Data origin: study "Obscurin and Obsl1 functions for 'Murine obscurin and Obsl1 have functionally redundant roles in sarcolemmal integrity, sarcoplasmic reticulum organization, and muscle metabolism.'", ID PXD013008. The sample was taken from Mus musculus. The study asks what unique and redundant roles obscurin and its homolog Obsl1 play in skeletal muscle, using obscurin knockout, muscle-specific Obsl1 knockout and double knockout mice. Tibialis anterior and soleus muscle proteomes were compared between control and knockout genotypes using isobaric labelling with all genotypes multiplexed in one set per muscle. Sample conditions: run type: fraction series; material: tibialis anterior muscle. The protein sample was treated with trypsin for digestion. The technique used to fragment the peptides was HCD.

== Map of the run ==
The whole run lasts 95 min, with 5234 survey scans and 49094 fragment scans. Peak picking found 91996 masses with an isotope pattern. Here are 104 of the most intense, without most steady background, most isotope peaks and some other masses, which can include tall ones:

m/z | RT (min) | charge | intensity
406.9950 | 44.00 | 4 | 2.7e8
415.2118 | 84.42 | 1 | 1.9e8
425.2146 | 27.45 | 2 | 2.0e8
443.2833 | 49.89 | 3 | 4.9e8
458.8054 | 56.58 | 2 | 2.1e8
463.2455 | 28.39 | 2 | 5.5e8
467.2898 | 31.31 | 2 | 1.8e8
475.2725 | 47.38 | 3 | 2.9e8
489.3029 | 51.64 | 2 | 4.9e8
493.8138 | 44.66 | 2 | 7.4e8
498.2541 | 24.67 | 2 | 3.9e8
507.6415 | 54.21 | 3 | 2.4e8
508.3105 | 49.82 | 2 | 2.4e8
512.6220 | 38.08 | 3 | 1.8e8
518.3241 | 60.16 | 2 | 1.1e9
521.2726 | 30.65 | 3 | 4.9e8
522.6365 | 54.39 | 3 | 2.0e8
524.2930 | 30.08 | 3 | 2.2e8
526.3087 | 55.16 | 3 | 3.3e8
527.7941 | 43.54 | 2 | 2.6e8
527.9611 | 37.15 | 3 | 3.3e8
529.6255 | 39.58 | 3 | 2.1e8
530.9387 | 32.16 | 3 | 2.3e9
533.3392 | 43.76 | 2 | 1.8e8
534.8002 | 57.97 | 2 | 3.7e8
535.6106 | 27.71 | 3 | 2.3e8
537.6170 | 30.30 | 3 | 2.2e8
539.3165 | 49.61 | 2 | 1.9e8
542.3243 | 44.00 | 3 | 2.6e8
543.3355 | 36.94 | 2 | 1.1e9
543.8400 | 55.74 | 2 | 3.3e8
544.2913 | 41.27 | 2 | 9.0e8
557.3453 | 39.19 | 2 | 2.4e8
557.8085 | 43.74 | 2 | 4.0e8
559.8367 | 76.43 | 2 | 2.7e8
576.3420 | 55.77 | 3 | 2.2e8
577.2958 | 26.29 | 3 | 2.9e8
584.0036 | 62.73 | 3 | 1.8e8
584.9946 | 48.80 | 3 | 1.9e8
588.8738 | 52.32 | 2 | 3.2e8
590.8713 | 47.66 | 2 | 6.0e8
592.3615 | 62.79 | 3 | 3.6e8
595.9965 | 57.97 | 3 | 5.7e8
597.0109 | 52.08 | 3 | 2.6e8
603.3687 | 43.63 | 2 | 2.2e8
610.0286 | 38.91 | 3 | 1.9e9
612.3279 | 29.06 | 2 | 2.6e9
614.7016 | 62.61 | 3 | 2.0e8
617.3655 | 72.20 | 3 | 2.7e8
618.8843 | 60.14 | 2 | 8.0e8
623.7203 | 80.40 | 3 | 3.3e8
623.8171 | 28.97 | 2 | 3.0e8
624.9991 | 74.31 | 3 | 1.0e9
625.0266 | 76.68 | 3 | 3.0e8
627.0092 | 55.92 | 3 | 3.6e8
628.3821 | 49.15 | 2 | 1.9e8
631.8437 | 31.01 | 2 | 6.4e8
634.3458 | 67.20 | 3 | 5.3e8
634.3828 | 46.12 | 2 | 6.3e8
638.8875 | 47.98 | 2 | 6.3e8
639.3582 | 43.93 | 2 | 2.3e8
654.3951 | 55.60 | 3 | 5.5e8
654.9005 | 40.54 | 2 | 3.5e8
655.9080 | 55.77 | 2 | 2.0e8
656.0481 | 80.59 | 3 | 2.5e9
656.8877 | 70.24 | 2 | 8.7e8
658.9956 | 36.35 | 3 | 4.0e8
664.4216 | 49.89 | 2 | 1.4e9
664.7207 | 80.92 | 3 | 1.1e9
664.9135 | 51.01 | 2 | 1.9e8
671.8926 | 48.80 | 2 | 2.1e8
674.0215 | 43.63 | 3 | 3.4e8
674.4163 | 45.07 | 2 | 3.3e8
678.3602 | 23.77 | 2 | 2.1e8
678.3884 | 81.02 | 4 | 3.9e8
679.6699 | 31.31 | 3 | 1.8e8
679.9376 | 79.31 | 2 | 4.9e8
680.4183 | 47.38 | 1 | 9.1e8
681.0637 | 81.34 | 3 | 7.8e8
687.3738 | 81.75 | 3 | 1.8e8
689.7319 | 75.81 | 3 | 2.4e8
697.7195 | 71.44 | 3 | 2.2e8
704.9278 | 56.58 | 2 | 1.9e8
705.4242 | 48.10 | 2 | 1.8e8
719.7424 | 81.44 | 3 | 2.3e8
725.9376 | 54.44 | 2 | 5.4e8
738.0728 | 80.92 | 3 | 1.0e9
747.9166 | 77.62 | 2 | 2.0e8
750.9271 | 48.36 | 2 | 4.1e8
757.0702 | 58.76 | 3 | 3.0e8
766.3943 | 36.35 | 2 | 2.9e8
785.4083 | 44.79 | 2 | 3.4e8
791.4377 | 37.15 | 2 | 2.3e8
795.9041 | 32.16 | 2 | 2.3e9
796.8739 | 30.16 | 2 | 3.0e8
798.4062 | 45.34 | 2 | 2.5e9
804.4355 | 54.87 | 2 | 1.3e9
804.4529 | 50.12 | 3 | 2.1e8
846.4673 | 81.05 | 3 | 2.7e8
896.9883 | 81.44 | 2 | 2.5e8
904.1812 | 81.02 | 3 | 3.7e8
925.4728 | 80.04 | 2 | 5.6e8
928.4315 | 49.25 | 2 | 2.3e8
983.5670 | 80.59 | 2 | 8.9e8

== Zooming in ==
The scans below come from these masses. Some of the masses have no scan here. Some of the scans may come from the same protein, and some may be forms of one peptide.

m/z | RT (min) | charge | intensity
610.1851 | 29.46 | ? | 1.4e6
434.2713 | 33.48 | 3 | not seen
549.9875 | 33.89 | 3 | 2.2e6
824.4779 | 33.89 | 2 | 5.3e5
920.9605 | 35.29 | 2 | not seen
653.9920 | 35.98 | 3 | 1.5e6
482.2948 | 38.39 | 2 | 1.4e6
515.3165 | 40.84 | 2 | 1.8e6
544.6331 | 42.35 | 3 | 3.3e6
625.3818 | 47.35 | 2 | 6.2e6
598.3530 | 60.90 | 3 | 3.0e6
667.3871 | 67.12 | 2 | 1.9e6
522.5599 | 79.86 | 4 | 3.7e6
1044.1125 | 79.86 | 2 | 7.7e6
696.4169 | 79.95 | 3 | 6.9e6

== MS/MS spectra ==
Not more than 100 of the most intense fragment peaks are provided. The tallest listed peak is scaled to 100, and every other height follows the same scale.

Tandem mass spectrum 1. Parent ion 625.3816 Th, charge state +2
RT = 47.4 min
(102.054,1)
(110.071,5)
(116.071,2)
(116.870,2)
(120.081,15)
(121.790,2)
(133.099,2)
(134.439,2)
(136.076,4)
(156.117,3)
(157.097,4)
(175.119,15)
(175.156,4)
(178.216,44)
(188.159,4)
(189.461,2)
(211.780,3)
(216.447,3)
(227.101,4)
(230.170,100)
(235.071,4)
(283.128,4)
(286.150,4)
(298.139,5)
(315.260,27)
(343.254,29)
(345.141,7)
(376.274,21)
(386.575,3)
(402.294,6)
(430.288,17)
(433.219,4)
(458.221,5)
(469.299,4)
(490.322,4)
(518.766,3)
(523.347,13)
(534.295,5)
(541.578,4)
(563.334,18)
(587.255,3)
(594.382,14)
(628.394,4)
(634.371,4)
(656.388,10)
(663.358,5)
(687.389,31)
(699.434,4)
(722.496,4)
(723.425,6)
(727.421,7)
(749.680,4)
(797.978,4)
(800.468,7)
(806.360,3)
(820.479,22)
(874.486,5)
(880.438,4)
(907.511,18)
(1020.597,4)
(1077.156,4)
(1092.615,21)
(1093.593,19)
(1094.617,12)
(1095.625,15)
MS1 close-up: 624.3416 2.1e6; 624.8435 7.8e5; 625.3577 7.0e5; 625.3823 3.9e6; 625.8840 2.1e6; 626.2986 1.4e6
Putative peptide: (tmt)-ISPEAFK(tmt), 99%
From: Decorin (Dcn, P28654)
Assigned peaks:
E immonium 102.05
F immonium 120.08
tag ion 230.17
internal PEA 298.14
a1 315.26
b1 343.25
y1 376.27
a2 402.29
b2 430.29
y2 523.35
y3 594.38
b4 656.39
y4 723.43
b5 727.42
y5 820.48
b6 874.49
y6 907.51

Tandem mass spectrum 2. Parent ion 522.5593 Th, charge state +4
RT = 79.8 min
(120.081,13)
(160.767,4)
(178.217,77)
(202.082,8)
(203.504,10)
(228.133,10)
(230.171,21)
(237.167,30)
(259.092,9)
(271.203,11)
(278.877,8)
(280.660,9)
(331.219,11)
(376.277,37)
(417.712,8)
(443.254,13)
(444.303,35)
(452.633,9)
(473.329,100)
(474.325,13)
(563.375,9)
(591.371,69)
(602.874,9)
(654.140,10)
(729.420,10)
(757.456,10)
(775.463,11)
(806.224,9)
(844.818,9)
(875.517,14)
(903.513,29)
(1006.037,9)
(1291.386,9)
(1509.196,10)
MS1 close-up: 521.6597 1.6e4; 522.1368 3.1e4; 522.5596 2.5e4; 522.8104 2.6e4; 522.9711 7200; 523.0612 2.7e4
Putative peptide: (tmt)-TLFPSQIEELNLPK(tmt), 99%
From: Serine protease inhibitor A3K (Serpina3k, P07759)
Assigned peaks:
F immonium 120.08
internal LN 228.13
tag ion 230.17
y2^2+ 237.17
internal EE 259.09
b1 331.22
y1 376.28
b2 444.30
y2 473.33
a3 563.38
b3 591.37
b5-H2O 757.46
b5 775.46
a6 875.52
b6 903.51

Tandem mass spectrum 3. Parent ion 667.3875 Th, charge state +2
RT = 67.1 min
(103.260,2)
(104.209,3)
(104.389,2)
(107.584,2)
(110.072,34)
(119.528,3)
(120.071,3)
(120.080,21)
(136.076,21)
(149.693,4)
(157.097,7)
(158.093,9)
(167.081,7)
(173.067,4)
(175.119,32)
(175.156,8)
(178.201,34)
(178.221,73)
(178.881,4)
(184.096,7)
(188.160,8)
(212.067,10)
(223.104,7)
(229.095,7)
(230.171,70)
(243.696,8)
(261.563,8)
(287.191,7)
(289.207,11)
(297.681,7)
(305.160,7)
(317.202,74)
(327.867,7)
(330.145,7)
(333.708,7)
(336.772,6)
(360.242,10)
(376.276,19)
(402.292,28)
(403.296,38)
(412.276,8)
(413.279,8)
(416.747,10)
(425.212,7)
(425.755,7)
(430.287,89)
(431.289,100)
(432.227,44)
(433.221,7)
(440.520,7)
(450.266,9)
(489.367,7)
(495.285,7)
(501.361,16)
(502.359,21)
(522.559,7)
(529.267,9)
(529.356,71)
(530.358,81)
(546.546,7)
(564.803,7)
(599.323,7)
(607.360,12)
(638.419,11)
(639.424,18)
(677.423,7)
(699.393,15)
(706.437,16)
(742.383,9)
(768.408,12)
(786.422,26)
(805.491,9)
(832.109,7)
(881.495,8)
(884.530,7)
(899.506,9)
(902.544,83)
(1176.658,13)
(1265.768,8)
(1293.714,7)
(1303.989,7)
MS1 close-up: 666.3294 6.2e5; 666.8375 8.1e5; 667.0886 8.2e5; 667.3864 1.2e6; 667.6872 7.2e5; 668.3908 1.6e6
Putative peptide: (tmt)-SDPVASLIFR, 99%
From: Isoform 2 of Dysferlin (Dysf, Q9ESD7-2)
Assigned peaks:
F immonium 120.08
y1-NH3 158.09
y1 175.12
tag ion 230.17
a1 289.21
y2-NH3 305.16
b1 317.20
b2 432.23
b5 699.39
y6 706.44
b6-H2O 768.41
b6 786.42
y7 805.49
b7-H2O 881.50
y8-H2O 884.53
b7 899.51
y8 902.54

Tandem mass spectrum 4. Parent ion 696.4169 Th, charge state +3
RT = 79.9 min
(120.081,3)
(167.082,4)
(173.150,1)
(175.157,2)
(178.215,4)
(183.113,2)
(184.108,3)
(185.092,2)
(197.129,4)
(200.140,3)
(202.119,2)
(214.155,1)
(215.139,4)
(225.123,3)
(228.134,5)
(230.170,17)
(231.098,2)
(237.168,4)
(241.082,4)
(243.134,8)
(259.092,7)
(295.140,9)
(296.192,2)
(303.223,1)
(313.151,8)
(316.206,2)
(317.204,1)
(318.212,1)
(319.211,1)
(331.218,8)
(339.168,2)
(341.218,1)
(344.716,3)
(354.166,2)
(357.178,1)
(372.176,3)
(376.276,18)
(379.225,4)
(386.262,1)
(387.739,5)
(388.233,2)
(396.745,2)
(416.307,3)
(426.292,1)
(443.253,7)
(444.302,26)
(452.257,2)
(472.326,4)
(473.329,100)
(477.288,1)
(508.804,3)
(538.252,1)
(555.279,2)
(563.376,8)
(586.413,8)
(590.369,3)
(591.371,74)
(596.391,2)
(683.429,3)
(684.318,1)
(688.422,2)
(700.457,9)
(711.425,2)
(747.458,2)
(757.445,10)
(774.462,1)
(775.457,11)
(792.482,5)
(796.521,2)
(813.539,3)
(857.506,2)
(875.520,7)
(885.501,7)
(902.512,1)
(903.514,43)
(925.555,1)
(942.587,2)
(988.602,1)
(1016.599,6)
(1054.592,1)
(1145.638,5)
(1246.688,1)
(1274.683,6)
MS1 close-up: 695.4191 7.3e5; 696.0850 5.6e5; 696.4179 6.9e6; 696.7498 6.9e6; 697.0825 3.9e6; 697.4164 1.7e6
Same neutral mass as scan 2, at another charge and at about the same time. Shared peaks include that scan's b1, b2, b3, b5, b6, y1, y2 and y2^2+.
Putative peptide: (tmt)-TLFPSQIEELNLPK(tmt), 90%
From: Serine protease inhibitor A3K (Serpina3k, P07759)
Assigned peaks:
F immonium 120.08
internal PS-H2O 167.08
internal PS 185.09
internal LN-CO 200.14
internal IE-CO 215.14
internal IE-H2O 225.12
internal LN 228.13
tag ion 230.17
internal EE-CO 231.10
y2^2+ 237.17
internal EE-H2O 241.08
internal IE 243.13
internal EE 259.09
internal PSQ-H2O 295.14
a1 303.22
internal PSQ 313.15
b1 331.22
internal ELN-H2O 339.17
internal LNL 341.22
internal IEE-H2O 354.17
internal ELN 357.18
internal IEE 372.18
y1 376.28
a2 416.31
b2-H2O 426.29
b2 444.30
y2 473.33
internal PSQIE 555.28
a3 563.38
y3 586.41
b3 591.37
y4-NH3 683.43
internal PSQIEE 684.32
b4 688.42
y4 700.46
a5 747.46
b5-H2O 757.45
b5 775.46
y5 813.54
a6 875.52
b6-H2O 885.50
b6 903.51
y6-NH3 925.56
y6 942.59
a7 988.60
b7 1016.60
y7-NH3 1054.59
b8 1145.64
a9 1246.69
b9 1274.68

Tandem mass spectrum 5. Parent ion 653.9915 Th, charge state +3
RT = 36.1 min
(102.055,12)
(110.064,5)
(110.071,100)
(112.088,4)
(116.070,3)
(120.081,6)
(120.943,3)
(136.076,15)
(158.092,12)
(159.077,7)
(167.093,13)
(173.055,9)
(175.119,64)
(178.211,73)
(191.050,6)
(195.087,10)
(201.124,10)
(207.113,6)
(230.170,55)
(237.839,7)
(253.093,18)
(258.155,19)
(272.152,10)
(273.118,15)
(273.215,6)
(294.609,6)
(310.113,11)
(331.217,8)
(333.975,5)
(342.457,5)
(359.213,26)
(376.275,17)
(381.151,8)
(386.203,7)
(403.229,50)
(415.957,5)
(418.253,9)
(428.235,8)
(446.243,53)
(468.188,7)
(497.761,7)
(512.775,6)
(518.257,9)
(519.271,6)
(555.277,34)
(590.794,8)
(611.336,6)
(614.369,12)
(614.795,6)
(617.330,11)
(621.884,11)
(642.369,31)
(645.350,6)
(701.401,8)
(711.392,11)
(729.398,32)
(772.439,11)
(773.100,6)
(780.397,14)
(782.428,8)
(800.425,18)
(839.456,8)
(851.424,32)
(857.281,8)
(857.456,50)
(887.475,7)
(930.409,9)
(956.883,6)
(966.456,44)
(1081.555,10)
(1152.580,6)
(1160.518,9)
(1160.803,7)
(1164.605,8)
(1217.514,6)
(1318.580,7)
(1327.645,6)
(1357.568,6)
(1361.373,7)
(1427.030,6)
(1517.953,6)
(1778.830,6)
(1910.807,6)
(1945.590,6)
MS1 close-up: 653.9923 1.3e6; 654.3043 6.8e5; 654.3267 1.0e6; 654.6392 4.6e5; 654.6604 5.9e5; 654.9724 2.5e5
Putative peptide: (tmt)-ESPVSAGHDAYVDLDR, 99%
From: Protein Hook homolog 3 (Hook3, Q8BUK6)
Assigned peaks:
E immonium 102.06
H immonium 110.07
R-NH3 immonium 112.09
Y immonium 136.08
y1-NH3 158.09
internal SA 159.08
internal GH-CO 167.09
y1 175.12
internal GH 195.09
tag ion 230.17
internal HD 253.09
y2-NH3 273.12
internal GHD 310.11
a1 331.22
b1 359.21
internal AGHD 381.15
y3-NH3 386.20
y3 403.23
a2 418.25
b2-H2O 428.24
b2 446.24
b8^2+ 497.76
y4 518.26
b9^2+ 555.28
b10^2+ 590.79
a4 614.37
y5 617.33
b4 642.37
a5 701.40
b5-H2O 711.39
b5 729.40
a6 772.44
y6 780.40
b6-H2O 782.43
b6 800.43
b7-H2O 839.46
y7 851.42
b7 857.46
y8 966.46
y10 1160.52
y12 1318.58

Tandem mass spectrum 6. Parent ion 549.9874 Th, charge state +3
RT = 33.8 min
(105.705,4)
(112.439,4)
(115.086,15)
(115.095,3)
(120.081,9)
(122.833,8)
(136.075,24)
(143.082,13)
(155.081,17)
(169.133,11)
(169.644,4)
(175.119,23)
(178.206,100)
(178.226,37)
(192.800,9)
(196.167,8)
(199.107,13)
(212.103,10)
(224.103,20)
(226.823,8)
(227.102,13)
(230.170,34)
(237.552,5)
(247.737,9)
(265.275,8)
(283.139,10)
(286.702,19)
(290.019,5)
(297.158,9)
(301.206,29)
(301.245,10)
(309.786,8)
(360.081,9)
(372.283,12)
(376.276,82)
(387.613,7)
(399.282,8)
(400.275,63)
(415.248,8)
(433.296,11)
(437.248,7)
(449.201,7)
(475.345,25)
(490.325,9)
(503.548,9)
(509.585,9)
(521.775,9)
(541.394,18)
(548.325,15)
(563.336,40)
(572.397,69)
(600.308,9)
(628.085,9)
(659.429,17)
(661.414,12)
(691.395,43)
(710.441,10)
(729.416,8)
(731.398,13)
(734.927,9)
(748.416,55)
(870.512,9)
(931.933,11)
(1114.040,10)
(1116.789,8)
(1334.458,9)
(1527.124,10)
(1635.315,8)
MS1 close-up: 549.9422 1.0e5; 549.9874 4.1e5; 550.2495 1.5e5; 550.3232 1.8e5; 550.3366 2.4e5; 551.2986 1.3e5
Putative peptide: (tmt)-AVYQGPGSSPVK(tmt), 99%
From: Catechol O-methyltransferase (Comt, O88587)
Assigned peaks:
Y immonium 136.08
internal GP 155.08
internal GPG 212.10
tag ion 230.17
internal QGP 283.14
y3^2+ 286.70
b1 301.21
a2 372.28
y1 376.28
b2 400.28
y2 475.35
b3 563.34
y3 572.40
y4 659.43
b4 691.40
b5-NH3 731.40
b5 748.42

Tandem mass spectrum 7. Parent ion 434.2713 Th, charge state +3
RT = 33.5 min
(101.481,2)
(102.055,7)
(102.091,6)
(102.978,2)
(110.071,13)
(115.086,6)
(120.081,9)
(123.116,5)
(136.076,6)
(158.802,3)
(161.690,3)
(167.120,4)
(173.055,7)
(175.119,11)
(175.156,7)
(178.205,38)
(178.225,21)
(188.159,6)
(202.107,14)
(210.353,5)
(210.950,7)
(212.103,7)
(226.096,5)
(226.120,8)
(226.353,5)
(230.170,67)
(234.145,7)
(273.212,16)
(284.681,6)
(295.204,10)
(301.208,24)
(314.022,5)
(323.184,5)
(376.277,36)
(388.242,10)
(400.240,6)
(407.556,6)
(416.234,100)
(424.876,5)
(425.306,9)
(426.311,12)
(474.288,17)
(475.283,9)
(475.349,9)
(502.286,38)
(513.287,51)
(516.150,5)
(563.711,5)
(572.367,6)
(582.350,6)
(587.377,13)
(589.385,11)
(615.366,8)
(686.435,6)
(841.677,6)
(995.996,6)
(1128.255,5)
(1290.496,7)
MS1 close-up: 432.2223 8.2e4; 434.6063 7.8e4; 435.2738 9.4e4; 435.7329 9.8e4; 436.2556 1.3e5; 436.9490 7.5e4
Putative peptide: (tmt)-ASNLPNVK(tmt), 99%
From: Isoform 2 of Dysferlin (Dysf, Q9ESD7-2)
Assigned peaks:
tag ion 230.17
a1 273.21
b1 301.21
y1 376.28
b2 388.24
a3 474.29
y2 475.35
b3 502.29
y3-NH3 572.37
a4 587.38
y3 589.39
b4 615.37
y4 686.44

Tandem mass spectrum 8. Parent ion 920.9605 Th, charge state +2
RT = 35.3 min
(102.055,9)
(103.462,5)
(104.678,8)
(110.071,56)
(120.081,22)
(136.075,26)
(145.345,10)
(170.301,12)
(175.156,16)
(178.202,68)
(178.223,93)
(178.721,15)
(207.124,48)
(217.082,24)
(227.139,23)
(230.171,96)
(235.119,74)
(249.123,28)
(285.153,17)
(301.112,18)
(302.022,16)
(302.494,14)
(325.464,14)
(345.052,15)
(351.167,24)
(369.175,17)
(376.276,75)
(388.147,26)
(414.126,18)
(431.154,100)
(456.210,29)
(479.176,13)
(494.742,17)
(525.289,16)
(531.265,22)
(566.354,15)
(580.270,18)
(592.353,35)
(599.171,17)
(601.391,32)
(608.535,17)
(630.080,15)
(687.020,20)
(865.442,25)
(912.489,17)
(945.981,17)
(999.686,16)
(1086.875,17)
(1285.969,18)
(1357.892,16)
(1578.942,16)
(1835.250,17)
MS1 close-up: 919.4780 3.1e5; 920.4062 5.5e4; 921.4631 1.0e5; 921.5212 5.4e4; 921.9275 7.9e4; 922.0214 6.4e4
Putative peptide: (ac)-ALPHSEDAITGDTDK(tmt), 60%
From: a variant or close relative of Ankyrin-3 (Ank3, G5E8K5), if the peptide is right
Assigned peaks:
E immonium 102.06
H immonium 110.07
b2 227.14
tag ion 230.17
y1 376.28
y8^2+ 525.29
y3 592.35
y6 865.44

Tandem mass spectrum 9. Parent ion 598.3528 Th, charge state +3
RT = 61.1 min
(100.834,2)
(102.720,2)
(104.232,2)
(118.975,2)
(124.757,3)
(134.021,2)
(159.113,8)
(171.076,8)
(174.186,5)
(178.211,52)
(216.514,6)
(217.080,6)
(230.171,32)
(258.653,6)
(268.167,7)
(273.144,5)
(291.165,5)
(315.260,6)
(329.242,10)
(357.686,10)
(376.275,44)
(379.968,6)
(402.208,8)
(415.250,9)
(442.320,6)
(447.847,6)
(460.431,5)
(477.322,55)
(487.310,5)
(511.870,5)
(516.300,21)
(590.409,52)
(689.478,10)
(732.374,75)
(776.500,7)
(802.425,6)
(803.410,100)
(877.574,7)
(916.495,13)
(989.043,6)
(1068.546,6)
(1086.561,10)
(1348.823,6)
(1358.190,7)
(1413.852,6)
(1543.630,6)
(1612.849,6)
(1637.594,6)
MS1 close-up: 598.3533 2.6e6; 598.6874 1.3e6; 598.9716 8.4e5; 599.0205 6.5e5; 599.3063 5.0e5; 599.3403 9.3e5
Putative peptide: (tmt)-NATTDALTSVLTK(tmt), 99%
From: Ankyrin-3 (Ank3, G5E8K5)
Assigned peaks:
internal TD 217.08
tag ion 230.17
y1 376.28
b2 415.25
y2 477.32
y7-NH3^2+ 487.31
b3 516.30
y3 590.41
y4 689.48
b5 732.37
y5 776.50
b6 803.41
b7 916.50
b9-H2O 1086.56

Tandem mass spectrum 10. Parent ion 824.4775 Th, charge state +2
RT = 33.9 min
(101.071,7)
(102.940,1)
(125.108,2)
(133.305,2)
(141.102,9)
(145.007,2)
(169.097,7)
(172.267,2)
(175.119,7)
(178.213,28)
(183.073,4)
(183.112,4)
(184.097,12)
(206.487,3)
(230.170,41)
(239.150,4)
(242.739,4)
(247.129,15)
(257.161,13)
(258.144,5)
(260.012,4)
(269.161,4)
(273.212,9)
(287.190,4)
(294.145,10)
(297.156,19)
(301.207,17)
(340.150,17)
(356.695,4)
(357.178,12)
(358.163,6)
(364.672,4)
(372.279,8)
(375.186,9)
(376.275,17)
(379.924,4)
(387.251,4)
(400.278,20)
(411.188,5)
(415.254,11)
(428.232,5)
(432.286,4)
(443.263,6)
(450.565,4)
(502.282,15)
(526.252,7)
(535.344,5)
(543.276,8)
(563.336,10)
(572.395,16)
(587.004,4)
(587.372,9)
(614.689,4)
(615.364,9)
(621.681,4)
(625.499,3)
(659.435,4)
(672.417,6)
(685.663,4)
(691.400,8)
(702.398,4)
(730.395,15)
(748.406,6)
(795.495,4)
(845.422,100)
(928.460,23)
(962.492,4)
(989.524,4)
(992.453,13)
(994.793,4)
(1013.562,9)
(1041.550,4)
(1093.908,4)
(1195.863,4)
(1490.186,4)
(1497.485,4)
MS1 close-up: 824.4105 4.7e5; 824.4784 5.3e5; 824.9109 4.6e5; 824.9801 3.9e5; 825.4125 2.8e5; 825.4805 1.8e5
Same neutral mass as scan 6, at another charge and at about the same time. Recurring here: scan 6's b1, b2, b3, b4, b5, y1, y3 and y4.
Putative peptide: (tmt)-AVYQGPGSSPVK(tmt), 99%
From: Catechol O-methyltransferase (Comt, O88587)
Assigned peaks:
Q immonium 101.07
tag ion 230.17
a1 273.21
b1 301.21
a2 372.28
y1 376.28
b2 400.28
a3 535.34
b3 563.34
y3 572.40
y4 659.44
b4 691.40
b5-H2O 730.40
b5 748.41
b8 989.52

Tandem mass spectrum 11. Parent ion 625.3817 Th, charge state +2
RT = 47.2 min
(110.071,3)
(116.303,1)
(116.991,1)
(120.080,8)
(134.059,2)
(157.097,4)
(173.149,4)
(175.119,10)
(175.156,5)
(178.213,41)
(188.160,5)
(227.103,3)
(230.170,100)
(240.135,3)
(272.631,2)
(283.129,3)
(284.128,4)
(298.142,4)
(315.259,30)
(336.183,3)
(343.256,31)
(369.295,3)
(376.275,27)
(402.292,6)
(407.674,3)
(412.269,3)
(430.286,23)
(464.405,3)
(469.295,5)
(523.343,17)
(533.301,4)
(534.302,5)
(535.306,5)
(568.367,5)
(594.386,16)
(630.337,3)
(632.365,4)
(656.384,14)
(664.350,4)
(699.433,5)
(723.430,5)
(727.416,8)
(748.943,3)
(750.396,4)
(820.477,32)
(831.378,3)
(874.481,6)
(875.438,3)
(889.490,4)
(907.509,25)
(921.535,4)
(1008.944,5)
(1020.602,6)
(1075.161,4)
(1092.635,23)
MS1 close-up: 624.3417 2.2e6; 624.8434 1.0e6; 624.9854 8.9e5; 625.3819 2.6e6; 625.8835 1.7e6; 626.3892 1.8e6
The same precursor as scan 1 and at about the same time. Recurring here: scan 1's b5, b6, y1, y2, y3, y4, y5 and y6.
Putative peptide: (tmt)-ISPEAFK(tmt), 99%
From: Decorin (Dcn, P28654)
Assigned peaks:
F immonium 120.08
internal PE 227.10
tag ion 230.17
internal PEA 298.14
a1 315.26
b1 343.26
y1 376.28
a2 402.29
b2-H2O 412.27
b2 430.29
y2 523.34
y3 594.39
b4 656.38
y4 723.43
b5 727.42
y5 820.48
b6 874.48
y6-H2O 889.49
y6 907.51

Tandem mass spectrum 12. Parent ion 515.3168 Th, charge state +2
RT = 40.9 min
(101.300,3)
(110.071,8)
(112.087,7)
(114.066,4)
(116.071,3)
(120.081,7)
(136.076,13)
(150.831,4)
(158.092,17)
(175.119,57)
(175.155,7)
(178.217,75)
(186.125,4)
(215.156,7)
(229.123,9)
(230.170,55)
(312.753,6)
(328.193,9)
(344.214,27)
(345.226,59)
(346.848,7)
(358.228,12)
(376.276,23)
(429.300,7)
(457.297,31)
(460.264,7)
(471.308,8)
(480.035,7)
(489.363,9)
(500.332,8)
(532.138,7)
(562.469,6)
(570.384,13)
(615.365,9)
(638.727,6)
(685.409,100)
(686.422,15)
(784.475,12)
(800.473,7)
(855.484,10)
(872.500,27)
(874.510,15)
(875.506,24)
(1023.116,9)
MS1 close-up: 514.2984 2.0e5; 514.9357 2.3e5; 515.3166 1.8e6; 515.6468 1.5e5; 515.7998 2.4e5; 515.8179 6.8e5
Putative peptide: (tmt)-NILDVAR, 50%; (tmt)-NLLDVAR, 50%
From: Protein Jade-1 (Jade1, Q6ZPI0) (or a close relative)
Assigned peaks, taking the likeliest candidate:
R-NH3 immonium 112.09
y1-NH3 158.09
y1 175.12
tag ion 230.17
y3-NH3 328.19
b1 344.21
y3 345.23
a2 429.30
b2 457.30
b3 570.38
b4 685.41
y6 686.42
b5 784.48

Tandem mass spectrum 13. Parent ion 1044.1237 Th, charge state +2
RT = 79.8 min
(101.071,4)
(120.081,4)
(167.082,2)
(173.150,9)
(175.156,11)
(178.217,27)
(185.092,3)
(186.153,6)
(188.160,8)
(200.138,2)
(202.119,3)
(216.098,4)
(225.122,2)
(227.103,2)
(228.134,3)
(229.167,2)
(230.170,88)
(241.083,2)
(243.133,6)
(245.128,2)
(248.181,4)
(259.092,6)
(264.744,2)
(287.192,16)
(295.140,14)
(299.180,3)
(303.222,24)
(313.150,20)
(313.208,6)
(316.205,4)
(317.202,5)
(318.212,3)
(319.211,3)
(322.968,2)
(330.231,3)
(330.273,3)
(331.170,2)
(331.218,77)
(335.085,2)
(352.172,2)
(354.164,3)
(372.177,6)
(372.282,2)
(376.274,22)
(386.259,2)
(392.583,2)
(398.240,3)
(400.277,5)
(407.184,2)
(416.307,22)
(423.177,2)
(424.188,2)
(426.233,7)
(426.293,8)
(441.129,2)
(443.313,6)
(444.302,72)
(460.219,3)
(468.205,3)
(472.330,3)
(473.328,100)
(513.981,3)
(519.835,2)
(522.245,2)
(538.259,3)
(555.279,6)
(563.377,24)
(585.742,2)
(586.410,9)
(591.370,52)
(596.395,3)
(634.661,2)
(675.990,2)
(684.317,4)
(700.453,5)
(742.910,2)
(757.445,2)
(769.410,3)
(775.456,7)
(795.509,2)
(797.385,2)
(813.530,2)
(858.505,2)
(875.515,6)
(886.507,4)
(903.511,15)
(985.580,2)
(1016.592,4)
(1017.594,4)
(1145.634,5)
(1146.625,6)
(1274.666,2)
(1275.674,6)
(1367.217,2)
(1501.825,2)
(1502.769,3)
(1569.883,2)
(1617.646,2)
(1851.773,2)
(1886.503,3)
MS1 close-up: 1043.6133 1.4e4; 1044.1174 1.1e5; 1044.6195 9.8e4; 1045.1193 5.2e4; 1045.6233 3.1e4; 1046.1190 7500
Same neutral mass as scan 4, at another charge and at about the same time. Recurring here: scan 4's b7, b8, b9, y1, y2, y3, y4 and y5.
Putative peptide: (tmt)-TLFPSQIEELNLPK(tmt), 90%
From: Serine protease inhibitor A3K (Serpina3k, P07759)
Assigned peaks:
Q immonium 101.07
F immonium 120.08
internal PS-H2O 167.08
internal PS 185.09
internal LN-CO 200.14
internal SQ 216.10
internal IE-H2O 225.12
internal LN 228.13
tag ion 230.17
internal EE-H2O 241.08
internal IE 243.13
internal FP 245.13
internal EE 259.09
internal PSQ-H2O 295.14
a1 303.22
internal PSQ 313.15
b1 331.22
internal IEE-H2O 354.16
internal IEE 372.18
y1 376.27
a2 416.31
internal PSQI 426.23
b2-H2O 426.29
b2 444.30
internal FPSQ 460.22
y2 473.33
internal PSQIE 555.28
a3 563.38
y3 586.41
b3 591.37
internal PSQIEE 684.32
y4 700.45
b5-H2O 757.45
b5 775.46
y5 813.53
a6 875.52
b6 903.51
b7 1016.59
b7 13C 1017.59
b8 1145.63
b9 1274.67
b11 1501.83

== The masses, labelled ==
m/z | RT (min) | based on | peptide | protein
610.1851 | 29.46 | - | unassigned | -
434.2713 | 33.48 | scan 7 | (tmt)-ASNLPNVK(tmt) | Dysf
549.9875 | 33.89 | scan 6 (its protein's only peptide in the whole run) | (tmt)-AVYQGPGSSPVK(tmt) | Comt (rests on one peptide)
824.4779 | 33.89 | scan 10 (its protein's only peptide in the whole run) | (tmt)-AVYQGPGSSPVK(tmt) | Comt (rests on one peptide)
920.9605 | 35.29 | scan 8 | (ac)-ALPHSEDAITGDTDK(tmt) (uncertain) | a variant or close relative of Ank3, if the peptide is right
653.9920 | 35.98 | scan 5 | (tmt)-ESPVSAGHDAYVDLDR | Hook3
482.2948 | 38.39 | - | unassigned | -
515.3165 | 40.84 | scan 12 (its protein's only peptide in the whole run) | (tmt)-NILDVAR (I or L uncertain) | Jade1 (or a close relative) (rests on one peptide)
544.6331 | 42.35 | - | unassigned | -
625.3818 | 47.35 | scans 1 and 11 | (tmt)-ISPEAFK(tmt) | Dcn
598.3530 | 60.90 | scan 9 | (tmt)-NATTDALTSVLTK(tmt) | Ank3
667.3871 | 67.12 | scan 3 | (tmt)-SDPVASLIFR | Dysf
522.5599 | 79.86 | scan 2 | (tmt)-TLFPSQIEELNLPK(tmt) | Serpina3k
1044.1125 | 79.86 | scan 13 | (tmt)-TLFPSQIEELNLPK(tmt) | Serpina3k
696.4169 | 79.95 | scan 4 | (tmt)-TLFPSQIEELNLPK(tmt) | Serpina3k

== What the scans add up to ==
- Scans 3 and 7: 2 peptides of Isoform 2 of Dysferlin (Dysf, Q9ESD7-2). These scans cover residues 9-16 and 21-30 of its 2100 residues.